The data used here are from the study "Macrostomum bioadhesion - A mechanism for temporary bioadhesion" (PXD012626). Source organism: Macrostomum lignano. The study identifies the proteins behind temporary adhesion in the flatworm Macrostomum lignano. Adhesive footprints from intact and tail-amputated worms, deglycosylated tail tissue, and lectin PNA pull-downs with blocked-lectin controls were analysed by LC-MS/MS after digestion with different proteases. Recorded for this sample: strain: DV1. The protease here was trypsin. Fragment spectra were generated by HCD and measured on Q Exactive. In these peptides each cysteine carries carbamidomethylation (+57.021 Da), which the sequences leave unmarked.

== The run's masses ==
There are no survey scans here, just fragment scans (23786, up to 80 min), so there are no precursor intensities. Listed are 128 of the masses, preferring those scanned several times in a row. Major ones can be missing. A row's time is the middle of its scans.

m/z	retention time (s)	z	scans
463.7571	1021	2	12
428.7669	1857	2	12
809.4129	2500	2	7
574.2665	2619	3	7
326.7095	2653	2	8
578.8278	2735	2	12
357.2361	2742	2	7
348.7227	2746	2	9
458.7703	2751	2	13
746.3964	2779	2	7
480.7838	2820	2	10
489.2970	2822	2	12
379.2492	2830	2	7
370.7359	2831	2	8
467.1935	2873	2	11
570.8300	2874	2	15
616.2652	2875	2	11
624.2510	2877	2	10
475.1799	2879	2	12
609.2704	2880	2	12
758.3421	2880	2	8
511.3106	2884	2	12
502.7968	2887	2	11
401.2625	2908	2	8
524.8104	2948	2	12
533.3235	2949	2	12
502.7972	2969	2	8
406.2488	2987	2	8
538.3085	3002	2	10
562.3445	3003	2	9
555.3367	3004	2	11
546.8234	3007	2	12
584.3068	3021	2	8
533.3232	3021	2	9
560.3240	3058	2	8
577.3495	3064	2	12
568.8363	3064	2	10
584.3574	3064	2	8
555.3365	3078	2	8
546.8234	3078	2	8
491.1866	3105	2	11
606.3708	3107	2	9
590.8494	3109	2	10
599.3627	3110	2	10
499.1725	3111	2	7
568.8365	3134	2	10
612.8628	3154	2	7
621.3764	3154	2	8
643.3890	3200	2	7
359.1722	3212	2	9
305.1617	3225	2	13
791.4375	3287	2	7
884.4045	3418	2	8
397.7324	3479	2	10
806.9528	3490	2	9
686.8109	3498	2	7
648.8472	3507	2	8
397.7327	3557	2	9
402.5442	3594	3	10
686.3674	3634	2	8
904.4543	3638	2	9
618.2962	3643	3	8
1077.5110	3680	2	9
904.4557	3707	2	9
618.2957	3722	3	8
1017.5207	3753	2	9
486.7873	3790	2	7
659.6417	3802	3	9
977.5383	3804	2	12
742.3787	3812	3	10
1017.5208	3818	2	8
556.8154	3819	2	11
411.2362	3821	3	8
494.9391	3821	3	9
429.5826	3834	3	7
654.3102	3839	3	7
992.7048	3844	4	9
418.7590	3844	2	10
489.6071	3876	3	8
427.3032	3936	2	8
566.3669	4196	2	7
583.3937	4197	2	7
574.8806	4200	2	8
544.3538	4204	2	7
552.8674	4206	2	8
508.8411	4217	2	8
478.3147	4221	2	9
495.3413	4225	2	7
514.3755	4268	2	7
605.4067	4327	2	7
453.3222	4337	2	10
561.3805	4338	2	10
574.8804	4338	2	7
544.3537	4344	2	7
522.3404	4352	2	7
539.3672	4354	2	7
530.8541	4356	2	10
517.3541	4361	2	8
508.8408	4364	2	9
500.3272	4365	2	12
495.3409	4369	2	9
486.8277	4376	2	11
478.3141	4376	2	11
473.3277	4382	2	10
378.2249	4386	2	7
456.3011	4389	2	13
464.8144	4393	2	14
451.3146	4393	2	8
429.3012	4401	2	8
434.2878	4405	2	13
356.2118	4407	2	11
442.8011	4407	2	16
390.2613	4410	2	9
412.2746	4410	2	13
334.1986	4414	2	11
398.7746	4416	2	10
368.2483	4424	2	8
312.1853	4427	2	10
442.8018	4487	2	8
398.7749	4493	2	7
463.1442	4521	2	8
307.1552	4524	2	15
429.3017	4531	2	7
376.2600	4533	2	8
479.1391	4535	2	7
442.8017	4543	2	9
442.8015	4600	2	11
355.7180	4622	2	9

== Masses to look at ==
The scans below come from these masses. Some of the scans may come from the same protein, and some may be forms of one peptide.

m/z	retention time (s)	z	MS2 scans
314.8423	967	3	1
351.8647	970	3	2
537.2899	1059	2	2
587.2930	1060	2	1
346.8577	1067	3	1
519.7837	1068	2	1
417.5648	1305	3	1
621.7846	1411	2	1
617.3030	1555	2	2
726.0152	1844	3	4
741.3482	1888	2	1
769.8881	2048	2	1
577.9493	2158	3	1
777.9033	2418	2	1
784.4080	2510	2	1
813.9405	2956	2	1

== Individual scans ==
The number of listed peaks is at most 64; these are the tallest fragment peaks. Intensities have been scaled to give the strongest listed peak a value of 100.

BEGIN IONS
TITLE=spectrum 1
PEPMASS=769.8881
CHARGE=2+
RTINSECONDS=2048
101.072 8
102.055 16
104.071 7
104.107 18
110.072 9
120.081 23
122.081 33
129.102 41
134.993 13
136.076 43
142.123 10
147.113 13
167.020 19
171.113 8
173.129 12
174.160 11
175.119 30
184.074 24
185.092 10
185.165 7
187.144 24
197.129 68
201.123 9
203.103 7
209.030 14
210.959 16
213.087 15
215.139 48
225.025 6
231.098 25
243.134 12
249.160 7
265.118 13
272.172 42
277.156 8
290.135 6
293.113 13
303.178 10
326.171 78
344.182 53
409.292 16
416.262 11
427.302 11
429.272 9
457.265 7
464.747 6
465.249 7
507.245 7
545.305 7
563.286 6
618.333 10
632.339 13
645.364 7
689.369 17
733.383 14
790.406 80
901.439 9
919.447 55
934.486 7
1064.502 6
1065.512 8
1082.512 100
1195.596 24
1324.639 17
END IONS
Annotated peaks: {"y1": 175.119, "y2": 303.178, "y3": 416.262, "y4": 545.305, "y5": 632.339, "y6": 733.383, "y7": 790.406, "y8": 919.447, "y9": 1082.512, "y10": 1195.596, "y11": 1324.639, "b2": 215.139, "b3": 344.182, "b4": 457.265, "y8-H2O": 901.439, "y9-H2O": 1064.502, "b2-H2O": 197.129, "b3-H2O": 326.171, "a2": 187.144, "a4": 429.272, "TE-CO internal": 203.103, "TE-H2O internal": 213.087, "TE internal": 231.098, "EI internal": 243.134, "IY-CO internal": 249.160, "YE-CO internal": 265.118, "IY internal": 277.156, "YE internal": 293.113, "TEIY internal": 507.245, "Imm-Q": 101.072, "Imm-E": 102.055, "Imm-Y": 136.076, "y9-H2O isotope": 1065.512}
First choice: ITEIYEGTSEIQR (confident, 99%)
Protein: Short-chain specific acyl-CoA dehydrogenase, mitochondrial (BOX15_Mlig005140g1, A0A267ENL6)

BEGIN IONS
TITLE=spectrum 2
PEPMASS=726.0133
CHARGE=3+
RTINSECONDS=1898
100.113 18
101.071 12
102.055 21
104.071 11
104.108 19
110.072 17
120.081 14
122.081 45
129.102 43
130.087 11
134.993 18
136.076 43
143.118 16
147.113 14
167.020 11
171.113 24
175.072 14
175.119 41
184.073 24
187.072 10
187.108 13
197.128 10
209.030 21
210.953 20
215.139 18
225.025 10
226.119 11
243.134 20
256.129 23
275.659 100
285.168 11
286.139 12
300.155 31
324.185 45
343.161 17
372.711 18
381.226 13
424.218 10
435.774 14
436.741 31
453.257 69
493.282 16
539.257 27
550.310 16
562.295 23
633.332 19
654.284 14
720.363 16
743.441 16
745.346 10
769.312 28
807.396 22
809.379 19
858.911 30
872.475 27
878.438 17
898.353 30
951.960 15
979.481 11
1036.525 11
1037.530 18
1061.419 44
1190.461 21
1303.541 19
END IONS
Annotated peaks: {"y1": 175.119, "y4": 539.257, "y5": 654.284, "y6": 769.312, "y7": 898.353, "y8": 1061.419, "y9": 1190.461, "y10": 1303.541, "b2": 285.168, "b4": 453.257, "b5": 550.310, "b5^2+": 275.659, "b6^2+": 324.185, "b7^2+": 372.711, "b8": 872.475, "b8^2+": 436.741, "b9^2+": 493.282, "a1": 101.071, "LE-CO internal": 215.139, "PQ internal": 226.119, "LE internal": 243.134, "Imm-E": 102.055, "Imm-Y": 136.076}
First choice: QRPAPPPQLEYEDDNSYR via the M+1 peak (confident, 99%)
Protein: RRM domain-containing protein (BOX15_Mlig021065g1, A0A267FHM2)

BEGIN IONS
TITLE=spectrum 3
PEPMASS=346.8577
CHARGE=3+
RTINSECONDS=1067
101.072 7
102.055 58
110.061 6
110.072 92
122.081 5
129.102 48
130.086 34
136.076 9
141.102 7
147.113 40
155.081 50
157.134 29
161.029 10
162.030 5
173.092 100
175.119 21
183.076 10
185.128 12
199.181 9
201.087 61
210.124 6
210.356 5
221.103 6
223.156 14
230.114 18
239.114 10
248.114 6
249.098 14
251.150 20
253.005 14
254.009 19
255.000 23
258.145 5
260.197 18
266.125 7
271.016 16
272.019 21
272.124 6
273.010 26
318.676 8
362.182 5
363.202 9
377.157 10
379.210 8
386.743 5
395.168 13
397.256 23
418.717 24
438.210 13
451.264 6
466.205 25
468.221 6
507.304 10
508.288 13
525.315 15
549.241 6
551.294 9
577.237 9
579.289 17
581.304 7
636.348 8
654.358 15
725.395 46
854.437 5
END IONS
Annotated peaks: {"y1": 147.113, "y2": 260.197, "y3": 397.256, "y4": 525.315, "y5": 654.358, "y6": 725.395, "y6^2+": 363.202, "y7": 854.437, "b2": 185.128, "y1-H2O": 129.102, "y1-NH3": 130.086, "y4-H2O": 507.304, "y4-NH3": 508.288, "y5-H2O": 636.348, "y5-H2O^2+": 318.676, "y7-H2O^2+": 418.717, "a2": 157.134, "AEA internal": 272.124, "EQH-H2O internal": 377.157, "QHI internal": 379.210, "EQH internal": 395.168, "AEQH internal": 466.205, "Imm-Q": 101.072, "Imm-E": 102.055, "Imm-H": 110.072}
First choice: IAEAEQHIK (confident, 99%)
Protein: Gamma-soluble NSF attachment protein (A0A1I8GZT8)

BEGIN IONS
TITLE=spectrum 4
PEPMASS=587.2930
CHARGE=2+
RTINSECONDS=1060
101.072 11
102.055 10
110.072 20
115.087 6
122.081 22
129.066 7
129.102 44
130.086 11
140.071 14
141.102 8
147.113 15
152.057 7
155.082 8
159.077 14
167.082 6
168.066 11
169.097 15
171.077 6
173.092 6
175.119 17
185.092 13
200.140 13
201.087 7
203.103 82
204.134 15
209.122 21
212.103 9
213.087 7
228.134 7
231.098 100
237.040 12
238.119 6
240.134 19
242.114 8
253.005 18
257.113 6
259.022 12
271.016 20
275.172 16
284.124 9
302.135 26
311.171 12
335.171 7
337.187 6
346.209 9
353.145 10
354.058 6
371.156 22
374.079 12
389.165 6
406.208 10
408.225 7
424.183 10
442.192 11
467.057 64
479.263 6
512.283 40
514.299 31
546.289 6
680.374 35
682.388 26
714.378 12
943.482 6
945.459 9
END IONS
Annotated peaks: {"y1": 147.113, "y2": 204.134, "y3": 275.172, "y4": 346.209, "y6": 546.289, "b2": 159.077, "y1-H2O": 129.102, "y1-NH3": 130.086, "y8-H2O^2+": 406.208, "b3-H2O": 212.103, "Imm-E": 102.055}
First choice: SAANWPAEAAGK via the M+1 peak (fairly confident, 90%)
Protein: XPGN domain-containing protein (A0A1I8GSG1)

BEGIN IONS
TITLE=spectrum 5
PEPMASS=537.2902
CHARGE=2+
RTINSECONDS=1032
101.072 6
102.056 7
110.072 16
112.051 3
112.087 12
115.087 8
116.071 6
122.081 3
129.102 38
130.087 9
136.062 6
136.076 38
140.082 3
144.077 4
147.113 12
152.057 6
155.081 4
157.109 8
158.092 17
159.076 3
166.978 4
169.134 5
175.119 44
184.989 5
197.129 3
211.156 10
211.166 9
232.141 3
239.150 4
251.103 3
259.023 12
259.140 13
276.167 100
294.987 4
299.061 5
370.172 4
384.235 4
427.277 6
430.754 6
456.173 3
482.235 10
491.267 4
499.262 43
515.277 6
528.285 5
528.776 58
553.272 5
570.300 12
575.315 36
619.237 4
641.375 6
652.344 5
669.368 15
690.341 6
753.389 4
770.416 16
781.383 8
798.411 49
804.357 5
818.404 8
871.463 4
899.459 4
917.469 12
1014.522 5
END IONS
Annotated peaks: {"y1": 175.119, "y2": 276.167, "y5": 575.315, "y6": 690.341, "y7": 818.404, "y8": 917.469, "b3": 384.235, "b4": 499.262, "b5": 570.300, "b6": 669.368, "b7": 798.411, "b8": 899.459, "y1-H2O": 157.109, "y1-NH3": 158.092, "y2-NH3": 259.140, "b2-NH3": 239.150, "b4-NH3": 482.235, "b5-NH3": 553.272, "b6-NH3": 652.344, "b7-NH3": 781.383, "a6": 641.375, "a7": 770.416, "a8": 871.463, "p-H2O^2+": 528.285, "p-NH3^2+": 528.776, "Imm-Q": 101.072, "Imm-E": 102.056, "Imm-R-NH3": 112.087}
First choice: RVQDAVETR (confident, 99%)
Protein: EF-hand domain-containing protein (BOX15_Mlig029914g1, A0A267GWT0)

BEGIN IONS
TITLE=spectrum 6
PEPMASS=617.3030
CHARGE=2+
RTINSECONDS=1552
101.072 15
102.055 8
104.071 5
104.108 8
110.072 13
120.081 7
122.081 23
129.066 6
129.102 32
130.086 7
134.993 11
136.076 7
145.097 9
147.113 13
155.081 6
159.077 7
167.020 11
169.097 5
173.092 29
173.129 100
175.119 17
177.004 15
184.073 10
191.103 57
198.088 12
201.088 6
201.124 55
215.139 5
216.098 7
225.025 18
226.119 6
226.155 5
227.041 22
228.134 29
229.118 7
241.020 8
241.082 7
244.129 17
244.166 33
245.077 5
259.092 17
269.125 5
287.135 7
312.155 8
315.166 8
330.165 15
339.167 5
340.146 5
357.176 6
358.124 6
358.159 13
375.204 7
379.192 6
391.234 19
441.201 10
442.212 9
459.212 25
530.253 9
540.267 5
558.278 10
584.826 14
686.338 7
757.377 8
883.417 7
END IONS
Annotated peaks: {"y2": 191.103, "b2": 201.124, "b3": 330.165, "b4": 459.212, "b5": 558.278, "b6": 686.338, "b7": 757.377, "y2-H2O": 173.092, "y3-H2O": 244.129, "y4-H2O": 315.166, "y7-H2O": 530.253, "b3-H2O": 312.155, "b4-H2O": 441.201, "b5-H2O": 540.267, "b9-H2O": 883.417, "a2": 173.129, "AG internal": 129.066, "SA internal": 159.077, "AGS-H2O internal": 198.088, "AGS internal": 216.098, "VQ internal": 228.134, "VE internal": 229.118, "EE-H2O internal": 241.082, "EE internal": 259.092, "AGSA internal": 287.135, "EVQ-H2O internal": 339.167, "EVQ internal": 357.176, "VEE internal": 358.159, "Imm-Q": 101.072, "Imm-E": 102.055}
First choice: TVEEVQAGSAATA (confident, 99%)
Protein: Uncharacterized protein (BOX15_Mlig021163g1, A0A267E1M5)

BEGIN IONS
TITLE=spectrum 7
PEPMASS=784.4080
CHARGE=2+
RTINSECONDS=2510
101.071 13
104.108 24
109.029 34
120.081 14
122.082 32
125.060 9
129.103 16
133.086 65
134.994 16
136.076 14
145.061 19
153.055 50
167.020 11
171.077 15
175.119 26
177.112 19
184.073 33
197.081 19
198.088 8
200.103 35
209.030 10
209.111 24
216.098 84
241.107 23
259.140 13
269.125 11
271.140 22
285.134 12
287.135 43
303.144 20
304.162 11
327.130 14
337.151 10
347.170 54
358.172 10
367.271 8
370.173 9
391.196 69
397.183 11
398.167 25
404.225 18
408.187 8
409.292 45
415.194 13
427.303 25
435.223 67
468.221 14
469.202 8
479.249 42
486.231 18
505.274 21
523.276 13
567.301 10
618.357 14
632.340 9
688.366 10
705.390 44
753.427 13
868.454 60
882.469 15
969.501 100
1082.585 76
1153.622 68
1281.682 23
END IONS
Annotated peaks: none
First choice: no peptide assigned

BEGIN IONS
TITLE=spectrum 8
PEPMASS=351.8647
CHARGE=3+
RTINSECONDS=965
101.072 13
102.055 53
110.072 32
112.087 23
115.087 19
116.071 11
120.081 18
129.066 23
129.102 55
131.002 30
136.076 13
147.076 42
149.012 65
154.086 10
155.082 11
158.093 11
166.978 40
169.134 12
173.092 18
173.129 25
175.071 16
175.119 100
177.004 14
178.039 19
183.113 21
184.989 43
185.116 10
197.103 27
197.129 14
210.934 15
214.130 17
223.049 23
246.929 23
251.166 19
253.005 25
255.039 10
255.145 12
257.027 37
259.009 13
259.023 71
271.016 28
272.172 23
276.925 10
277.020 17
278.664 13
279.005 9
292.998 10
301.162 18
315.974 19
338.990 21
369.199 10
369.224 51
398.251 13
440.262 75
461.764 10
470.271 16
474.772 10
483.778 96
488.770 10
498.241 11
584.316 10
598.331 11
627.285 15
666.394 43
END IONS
Annotated peaks: {"y1": 175.119, "y2": 272.172, "y3": 369.224, "y3^2+": 185.116, "y4": 470.271, "y6": 666.394, "y8^2+": 440.262, "y9^2+": 483.778, "b2": 175.071, "b6": 584.316, "y1-NH3": 158.093, "y2-NH3": 255.145, "y9-H2O^2+": 474.772, "a2": 147.076, "SGR internal": 301.162, "Imm-R-NH3": 112.087}
First choice: SSGRPVTPPR (confident, 99%)
Protein: Serine/threonine-protein phosphatase (BOX15_Mlig030761g1, A0A267GJD8)

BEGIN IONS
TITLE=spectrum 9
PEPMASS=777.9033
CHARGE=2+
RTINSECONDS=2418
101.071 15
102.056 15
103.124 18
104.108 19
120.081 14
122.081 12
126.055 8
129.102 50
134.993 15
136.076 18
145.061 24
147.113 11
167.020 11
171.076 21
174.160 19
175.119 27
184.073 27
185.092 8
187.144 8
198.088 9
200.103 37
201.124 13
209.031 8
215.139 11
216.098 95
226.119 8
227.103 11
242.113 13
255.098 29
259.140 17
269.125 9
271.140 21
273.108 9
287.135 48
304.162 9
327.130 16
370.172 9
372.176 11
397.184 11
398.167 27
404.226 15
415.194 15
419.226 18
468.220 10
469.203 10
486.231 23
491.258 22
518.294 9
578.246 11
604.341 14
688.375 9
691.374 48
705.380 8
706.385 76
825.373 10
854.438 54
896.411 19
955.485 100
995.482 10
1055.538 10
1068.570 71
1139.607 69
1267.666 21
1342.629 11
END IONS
Annotated peaks: {"y1": 175.119, "y4": 404.226, "y5": 491.258, "y6": 604.341, "y7": 691.374, "y8": 854.438, "y9": 955.485, "y10": 1068.570, "y11": 1139.607, "y12": 1267.666, "y14^2+": 705.380, "b2": 145.061, "b3": 216.098, "b4": 287.135, "b5": 415.194, "b6": 486.231, "y2-NH3": 259.140, "b3-H2O": 198.088, "b4-H2O": 269.125, "b5-H2O": 397.184, "b5-NH3": 398.167, "b6-H2O": 468.220, "b6-NH3": 469.203, "LT-CO internal": 187.144, "AQ internal": 200.103, "SL internal": 201.124, "LT internal": 215.139, "AAQ internal": 271.140, "Imm-Q": 101.071, "Imm-Y": 136.076}
First choice: SGAAQALTYSLSGATR via the M+1 peak (confident, 99%)
Protein: Uncharacterized protein (BOX15_Mlig029119g1, A0A267EZE2)

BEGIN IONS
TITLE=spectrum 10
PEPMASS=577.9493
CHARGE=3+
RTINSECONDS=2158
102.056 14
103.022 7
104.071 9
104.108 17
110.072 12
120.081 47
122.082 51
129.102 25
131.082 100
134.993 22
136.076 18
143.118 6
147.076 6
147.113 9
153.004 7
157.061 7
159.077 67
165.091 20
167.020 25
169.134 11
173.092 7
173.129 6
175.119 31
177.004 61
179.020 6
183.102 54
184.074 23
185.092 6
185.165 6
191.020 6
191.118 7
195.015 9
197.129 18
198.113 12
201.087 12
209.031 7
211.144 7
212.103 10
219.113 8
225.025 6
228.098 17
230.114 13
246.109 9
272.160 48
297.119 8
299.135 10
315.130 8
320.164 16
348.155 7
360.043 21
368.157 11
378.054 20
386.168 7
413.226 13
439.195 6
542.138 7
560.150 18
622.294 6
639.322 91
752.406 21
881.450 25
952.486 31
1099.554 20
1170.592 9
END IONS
Annotated peaks: {"y1": 175.119, "y3": 413.226, "y5": 639.322, "y5^2+": 320.164, "y6": 752.406, "y7": 881.450, "y8": 952.486, "y9": 1099.554, "y10": 1170.592, "b2": 159.077, "b3": 246.109, "y3-H2O^2+": 198.113, "y5-NH3": 622.294, "b3-H2O": 228.098, "b4-H2O": 315.130, "b5-H2O": 386.168, "a2": 131.082, "AE-CO internal": 173.092, "AF-CO internal": 191.118, "AE internal": 201.087, "LP internal": 211.144, "ASA-H2O internal": 212.103, "AF internal": 219.113, "ASA internal": 230.114, "FAE internal": 348.155, "ETH internal": 368.157, "Imm-E": 102.056, "Imm-H": 110.072, "Imm-F": 120.081}
First choice: SASSASAAFAELPETHR (confident, 99%)
Protein: Short-chain specific acyl-CoA dehydrogenase, mitochondrial (BOX15_Mlig005140g1, A0A267ENL6)

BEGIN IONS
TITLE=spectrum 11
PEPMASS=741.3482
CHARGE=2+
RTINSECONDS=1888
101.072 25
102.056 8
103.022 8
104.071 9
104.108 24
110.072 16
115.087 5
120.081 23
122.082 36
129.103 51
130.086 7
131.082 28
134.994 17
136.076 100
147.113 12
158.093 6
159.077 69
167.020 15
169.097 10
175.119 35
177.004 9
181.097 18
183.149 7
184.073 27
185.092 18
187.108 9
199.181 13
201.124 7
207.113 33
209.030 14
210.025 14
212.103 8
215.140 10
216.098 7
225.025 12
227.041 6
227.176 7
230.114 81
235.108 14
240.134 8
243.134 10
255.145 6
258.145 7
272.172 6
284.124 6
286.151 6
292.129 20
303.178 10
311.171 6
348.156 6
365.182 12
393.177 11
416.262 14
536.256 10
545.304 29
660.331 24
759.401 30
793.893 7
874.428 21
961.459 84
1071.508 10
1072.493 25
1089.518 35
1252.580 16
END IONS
Annotated peaks: {"y1": 175.119, "y2": 303.178, "y3": 416.262, "y4": 545.304, "y5": 660.331, "y6": 759.401, "y7": 874.428, "y8": 961.459, "y9": 1089.518, "y10": 1252.580, "b2": 159.077, "b3": 230.114, "b4": 393.177, "y1-NH3": 158.093, "y2-NH3": 286.151, "y9-H2O": 1071.508, "y9-NH3": 1072.493, "y9-H2O^2+": 536.256, "b3-H2O": 212.103, "a2": 131.082, "a4": 365.182, "AY-CO internal": 207.113, "EL-CO internal": 215.140, "QS internal": 216.098, "AY internal": 235.108, "EL internal": 243.134, "YQ internal": 292.129, "Imm-Q": 101.072, "Imm-E": 102.056, "Imm-Y": 136.076}
First choice: SAAYQSDVDELQR (confident, 99%)
Protein: Reverse transcriptase domain-containing protein (A0A1I8INI2)

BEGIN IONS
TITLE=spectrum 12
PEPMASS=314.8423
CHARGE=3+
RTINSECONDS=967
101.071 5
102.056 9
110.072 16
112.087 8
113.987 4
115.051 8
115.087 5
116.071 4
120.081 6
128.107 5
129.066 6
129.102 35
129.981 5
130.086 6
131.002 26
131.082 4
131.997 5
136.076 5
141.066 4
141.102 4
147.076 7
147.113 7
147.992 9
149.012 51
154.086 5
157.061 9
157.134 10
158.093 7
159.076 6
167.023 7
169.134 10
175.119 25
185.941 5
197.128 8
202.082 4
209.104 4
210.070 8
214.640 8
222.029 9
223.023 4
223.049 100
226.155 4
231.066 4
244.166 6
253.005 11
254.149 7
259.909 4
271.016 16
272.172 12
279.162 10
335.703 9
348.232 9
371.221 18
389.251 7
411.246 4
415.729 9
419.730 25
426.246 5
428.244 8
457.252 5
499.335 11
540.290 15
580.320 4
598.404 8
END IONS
Annotated peaks: {"y1": 175.119, "y2": 272.172, "y3^2+": 214.640, "y4^2+": 279.162, "y5^2+": 335.703, "y6^2+": 371.221, "y7^2+": 428.244, "b2": 202.082, "y1-NH3": 158.093, "y3-NH3": 411.246, "y4-NH3": 540.290, "y7-NH3^2+": 419.730, "Imm-E": 102.056, "Imm-R-NH3": 112.087}
First choice: SNAIERPR (confident, 99%)
Protein: Arrestin C-terminal-like domain-containing protein (BOX15_Mlig001363g2, A0A267EIY4)

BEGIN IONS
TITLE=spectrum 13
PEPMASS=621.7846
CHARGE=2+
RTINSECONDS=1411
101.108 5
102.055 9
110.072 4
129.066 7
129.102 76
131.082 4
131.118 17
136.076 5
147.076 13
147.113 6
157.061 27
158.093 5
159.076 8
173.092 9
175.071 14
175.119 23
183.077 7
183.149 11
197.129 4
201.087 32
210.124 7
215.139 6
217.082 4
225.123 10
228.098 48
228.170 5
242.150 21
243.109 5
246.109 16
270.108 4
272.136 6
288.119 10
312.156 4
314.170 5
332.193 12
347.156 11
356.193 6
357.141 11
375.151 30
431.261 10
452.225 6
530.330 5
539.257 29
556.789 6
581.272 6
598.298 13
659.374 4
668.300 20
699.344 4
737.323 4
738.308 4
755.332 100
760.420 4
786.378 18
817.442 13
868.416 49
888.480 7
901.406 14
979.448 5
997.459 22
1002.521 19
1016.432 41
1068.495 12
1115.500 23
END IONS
Annotated peaks: {"y1": 175.119, "y3": 452.225, "y4": 539.257, "y5": 668.300, "y6": 755.332, "y7": 868.416, "y8": 997.459, "y9": 1068.495, "b2": 175.071, "b3": 246.109, "b4": 375.151, "y1-NH3": 158.093, "y2-NH3": 272.136, "y6-H2O": 737.323, "y6-NH3": 738.308, "y8-H2O": 979.448, "b2-H2O": 157.061, "b3-H2O": 228.098, "b4-H2O": 357.141, "a2": 147.076, "a4": 347.156, "SA-CO internal": 131.082, "SA internal": 159.076, "AE-CO internal": 173.092, "AE-H2O internal": 183.077, "AE internal": 201.087, "SE internal": 217.082, "SAE-H2O internal": 270.108, "SAE internal": 288.119, "AEI internal": 314.170, "Imm-E": 102.055, "Imm-Y": 136.076}
First choice: SSAEISESYNR (confident, 99%)
Protein: Uncharacterized protein (BOX15_Mlig029119g1, A0A267EZE2)
Probably co-isolated: IQNAGTEVVNAK (2+), giving y1 147.113, b2 242.150, y3 332.193, b3 356.193, y4 431.261, y5 530.330, y6 659.374, y7 760.420, y8 817.442, y9 888.480, y10 1002.521

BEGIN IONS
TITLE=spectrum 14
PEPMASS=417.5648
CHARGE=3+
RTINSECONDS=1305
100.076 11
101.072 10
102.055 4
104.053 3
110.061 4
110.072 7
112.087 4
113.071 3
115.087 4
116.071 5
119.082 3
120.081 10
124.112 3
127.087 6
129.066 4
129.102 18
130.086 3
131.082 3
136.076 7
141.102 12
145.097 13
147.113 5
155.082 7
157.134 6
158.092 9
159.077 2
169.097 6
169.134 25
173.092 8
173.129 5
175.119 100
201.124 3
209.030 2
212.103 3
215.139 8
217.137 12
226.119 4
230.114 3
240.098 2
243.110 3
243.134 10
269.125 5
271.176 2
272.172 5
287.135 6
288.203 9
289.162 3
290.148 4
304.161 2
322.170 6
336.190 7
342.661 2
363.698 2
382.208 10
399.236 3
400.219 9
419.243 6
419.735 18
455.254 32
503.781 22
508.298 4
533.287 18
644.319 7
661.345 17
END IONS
Annotated peaks: {"y1": 175.119, "y2": 272.172, "y8^2+": 419.735, "y9^2+": 455.254, "y10^2+": 503.781, "y10^3+": 336.190, "y1-NH3": 158.092, "y4-NH3": 508.298, "a2": 217.137, "PAG internal": 226.119, "GGQ internal": 243.110, "Imm-Q": 101.072, "Imm-M": 104.053, "Imm-R-NH3": 112.087}
First choice: LMPAGGQAPRPR (fairly confident, 90%)
Protein: RRM domain-containing protein (BOX15_Mlig021065g1, A0A267FHM2)

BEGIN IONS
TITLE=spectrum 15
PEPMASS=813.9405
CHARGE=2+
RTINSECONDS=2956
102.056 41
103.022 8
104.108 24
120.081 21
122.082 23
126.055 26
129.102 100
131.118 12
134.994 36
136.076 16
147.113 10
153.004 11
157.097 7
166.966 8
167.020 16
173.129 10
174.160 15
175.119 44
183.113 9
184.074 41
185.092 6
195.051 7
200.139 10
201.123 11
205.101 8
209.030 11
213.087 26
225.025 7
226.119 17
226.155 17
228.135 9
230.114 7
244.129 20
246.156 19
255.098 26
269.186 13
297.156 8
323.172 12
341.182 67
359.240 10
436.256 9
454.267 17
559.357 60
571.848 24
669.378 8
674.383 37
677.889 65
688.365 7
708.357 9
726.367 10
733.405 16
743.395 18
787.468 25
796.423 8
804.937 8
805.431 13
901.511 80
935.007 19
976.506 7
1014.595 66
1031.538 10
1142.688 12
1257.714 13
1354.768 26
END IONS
Annotated peaks: {"y1": 175.119, "y2": 246.156, "y3": 359.240, "y5": 559.357, "y6": 674.383, "y7": 787.468, "y8": 901.511, "y9": 1014.595, "y10": 1142.688, "y10^2+": 571.848, "y11": 1257.714, "y12": 1354.768, "y12^2+": 677.889, "b6": 726.367, "y12-NH3^2+": 669.378, "y13-H2O^2+": 733.405, "b2-H2O": 255.098, "b6-H2O": 708.357, "p-H2O^2+": 804.937, "p-NH3^2+": 805.431, "SI-CO internal": 173.129, "SI-H2O internal": 183.113, "PD-CO internal": 185.092, "LN-CO internal": 200.139, "SI internal": 201.123, "PD internal": 213.087, "LN internal": 228.135, "DK internal": 244.129, "PDK internal": 341.182, "PDKL internal": 454.267, "Imm-E": 102.056}
First choice: (ac)-TEPDKLNIDSIIAR (confident, 99%)
Protein: Serine/threonine-protein phosphatase (BOX15_Mlig030761g1, A0A267GJD8)

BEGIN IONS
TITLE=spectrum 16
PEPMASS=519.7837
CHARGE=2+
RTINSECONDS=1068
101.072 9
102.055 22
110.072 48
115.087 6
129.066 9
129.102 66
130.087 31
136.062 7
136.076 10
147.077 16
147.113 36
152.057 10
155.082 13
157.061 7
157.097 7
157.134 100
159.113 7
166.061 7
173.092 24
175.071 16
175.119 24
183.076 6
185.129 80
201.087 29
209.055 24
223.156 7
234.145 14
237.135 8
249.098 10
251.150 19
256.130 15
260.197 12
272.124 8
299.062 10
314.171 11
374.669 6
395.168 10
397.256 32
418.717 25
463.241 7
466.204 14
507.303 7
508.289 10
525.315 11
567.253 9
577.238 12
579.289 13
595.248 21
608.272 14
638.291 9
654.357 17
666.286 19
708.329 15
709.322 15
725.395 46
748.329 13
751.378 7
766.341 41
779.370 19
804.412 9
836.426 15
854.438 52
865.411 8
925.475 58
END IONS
Same neutral mass as scan 3, at another charge and at about the same time. Recurring here: that scan's b2, y1, y2, y3, y4, y5, y6 and y7.
Annotated peaks: {"y1": 147.113, "y2": 260.197, "y3": 397.256, "y4": 525.315, "y5": 654.357, "y6": 725.395, "y7": 854.438, "y8": 925.475, "y8^2+": 463.241, "b2": 185.129, "b3": 314.171, "b7": 779.370, "y1-H2O": 129.102, "y1-NH3": 130.087, "y4-H2O": 507.303, "y4-NH3": 508.289, "y7-H2O": 836.426, "y7-H2O^2+": 418.717, "a2": 157.134, "a7": 751.378, "AE-CO internal": 173.092, "AE-H2O internal": 183.076, "AE internal": 201.087, "HI-CO internal": 223.156, "HI internal": 251.150, "AEA internal": 272.124, "EQH internal": 395.168, "AEQH internal": 466.204, "Imm-Q": 101.072, "Imm-E": 102.055, "Imm-H": 110.072}
First choice: IAEAEQHIK (confident, 99%)
Protein: Gamma-soluble NSF attachment protein (A0A1I8GZT8)

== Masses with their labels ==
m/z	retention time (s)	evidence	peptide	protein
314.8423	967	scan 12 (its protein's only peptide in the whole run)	SNAIERPR	Arrestin C-terminal-like domain-containing protein (A0A267EIY4) (rests on one peptide)
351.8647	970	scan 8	SSGRPVTPPR	Serine/threonine-protein phosphatase (A0A267GJD8)
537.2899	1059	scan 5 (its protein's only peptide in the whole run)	RVQDAVETR	EF-hand domain-containing protein (A0A267GWT0) (rests on one peptide)
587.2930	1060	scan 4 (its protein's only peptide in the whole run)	SAANWPAEAAGK via the M+1 peak	XPGN domain-containing protein (A0A1I8GSG1) (rests on one peptide)
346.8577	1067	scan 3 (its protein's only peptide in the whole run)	IAEAEQHIK	Gamma-soluble NSF attachment protein (A0A1I8GZT8) (rests on one peptide)
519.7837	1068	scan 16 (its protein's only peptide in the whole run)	IAEAEQHIK	Gamma-soluble NSF attachment protein (A0A1I8GZT8) (rests on one peptide)
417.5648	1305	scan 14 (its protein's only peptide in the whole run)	LMPAGGQAPRPR	RRM domain-containing protein (A0A267FHM2) (rests on one peptide)
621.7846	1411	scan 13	SSAEISESYNR	Uncharacterized protein (A0A267EZE2)
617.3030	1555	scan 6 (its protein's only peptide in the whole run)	TVEEVQAGSAATA	Uncharacterized protein (A0A267E1M5) (rests on one peptide)
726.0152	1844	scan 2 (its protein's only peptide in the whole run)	QRPAPPPQLEYEDDNSYR via the M+1 peak	RRM domain-containing protein (A0A267FHM2) (rests on one peptide)
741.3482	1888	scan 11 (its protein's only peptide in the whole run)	SAAYQSDVDELQR	Reverse transcriptase domain-containing protein (A0A1I8INI2) (rests on one peptide)
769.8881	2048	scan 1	ITEIYEGTSEIQR	Short-chain specific acyl-CoA dehydrogenase, mitochondrial (A0A267ENL6)
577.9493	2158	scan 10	SASSASAAFAELPETHR	Short-chain specific acyl-CoA dehydrogenase, mitochondrial (A0A267ENL6)
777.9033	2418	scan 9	SGAAQALTYSLSGATR via the M+1 peak	Uncharacterized protein (A0A267EZE2)
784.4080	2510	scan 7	not assigned	-
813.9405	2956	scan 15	(ac)-TEPDKLNIDSIIAR	Serine/threonine-protein phosphatase (A0A267GJD8)

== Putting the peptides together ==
- Scans 1 and 10: 2 peptides of Short-chain specific acyl-CoA dehydrogenase, mitochondrial (BOX15_Mlig005140g1, A0A267ENL6). These scans cover residues 29-45 and 394-406 of its 418 residues.
- Scans 2 and 14: 2 peptides of RRM domain-containing protein (BOX15_Mlig021065g1, A0A267FHM2). These scans cover residues 106-135 of its 315 residues.
- Scans 8 and 15: 2 peptides of Serine/threonine-protein phosphatase (BOX15_Mlig030761g1, A0A267GJD8). These scans cover residues 2-15 and 310-319 of its 328 residues.
- Scans 9 and 13: 2 peptides of Uncharacterized protein (BOX15_Mlig029119g1, A0A267EZE2). These scans cover residues 54-80 of its 140 residues.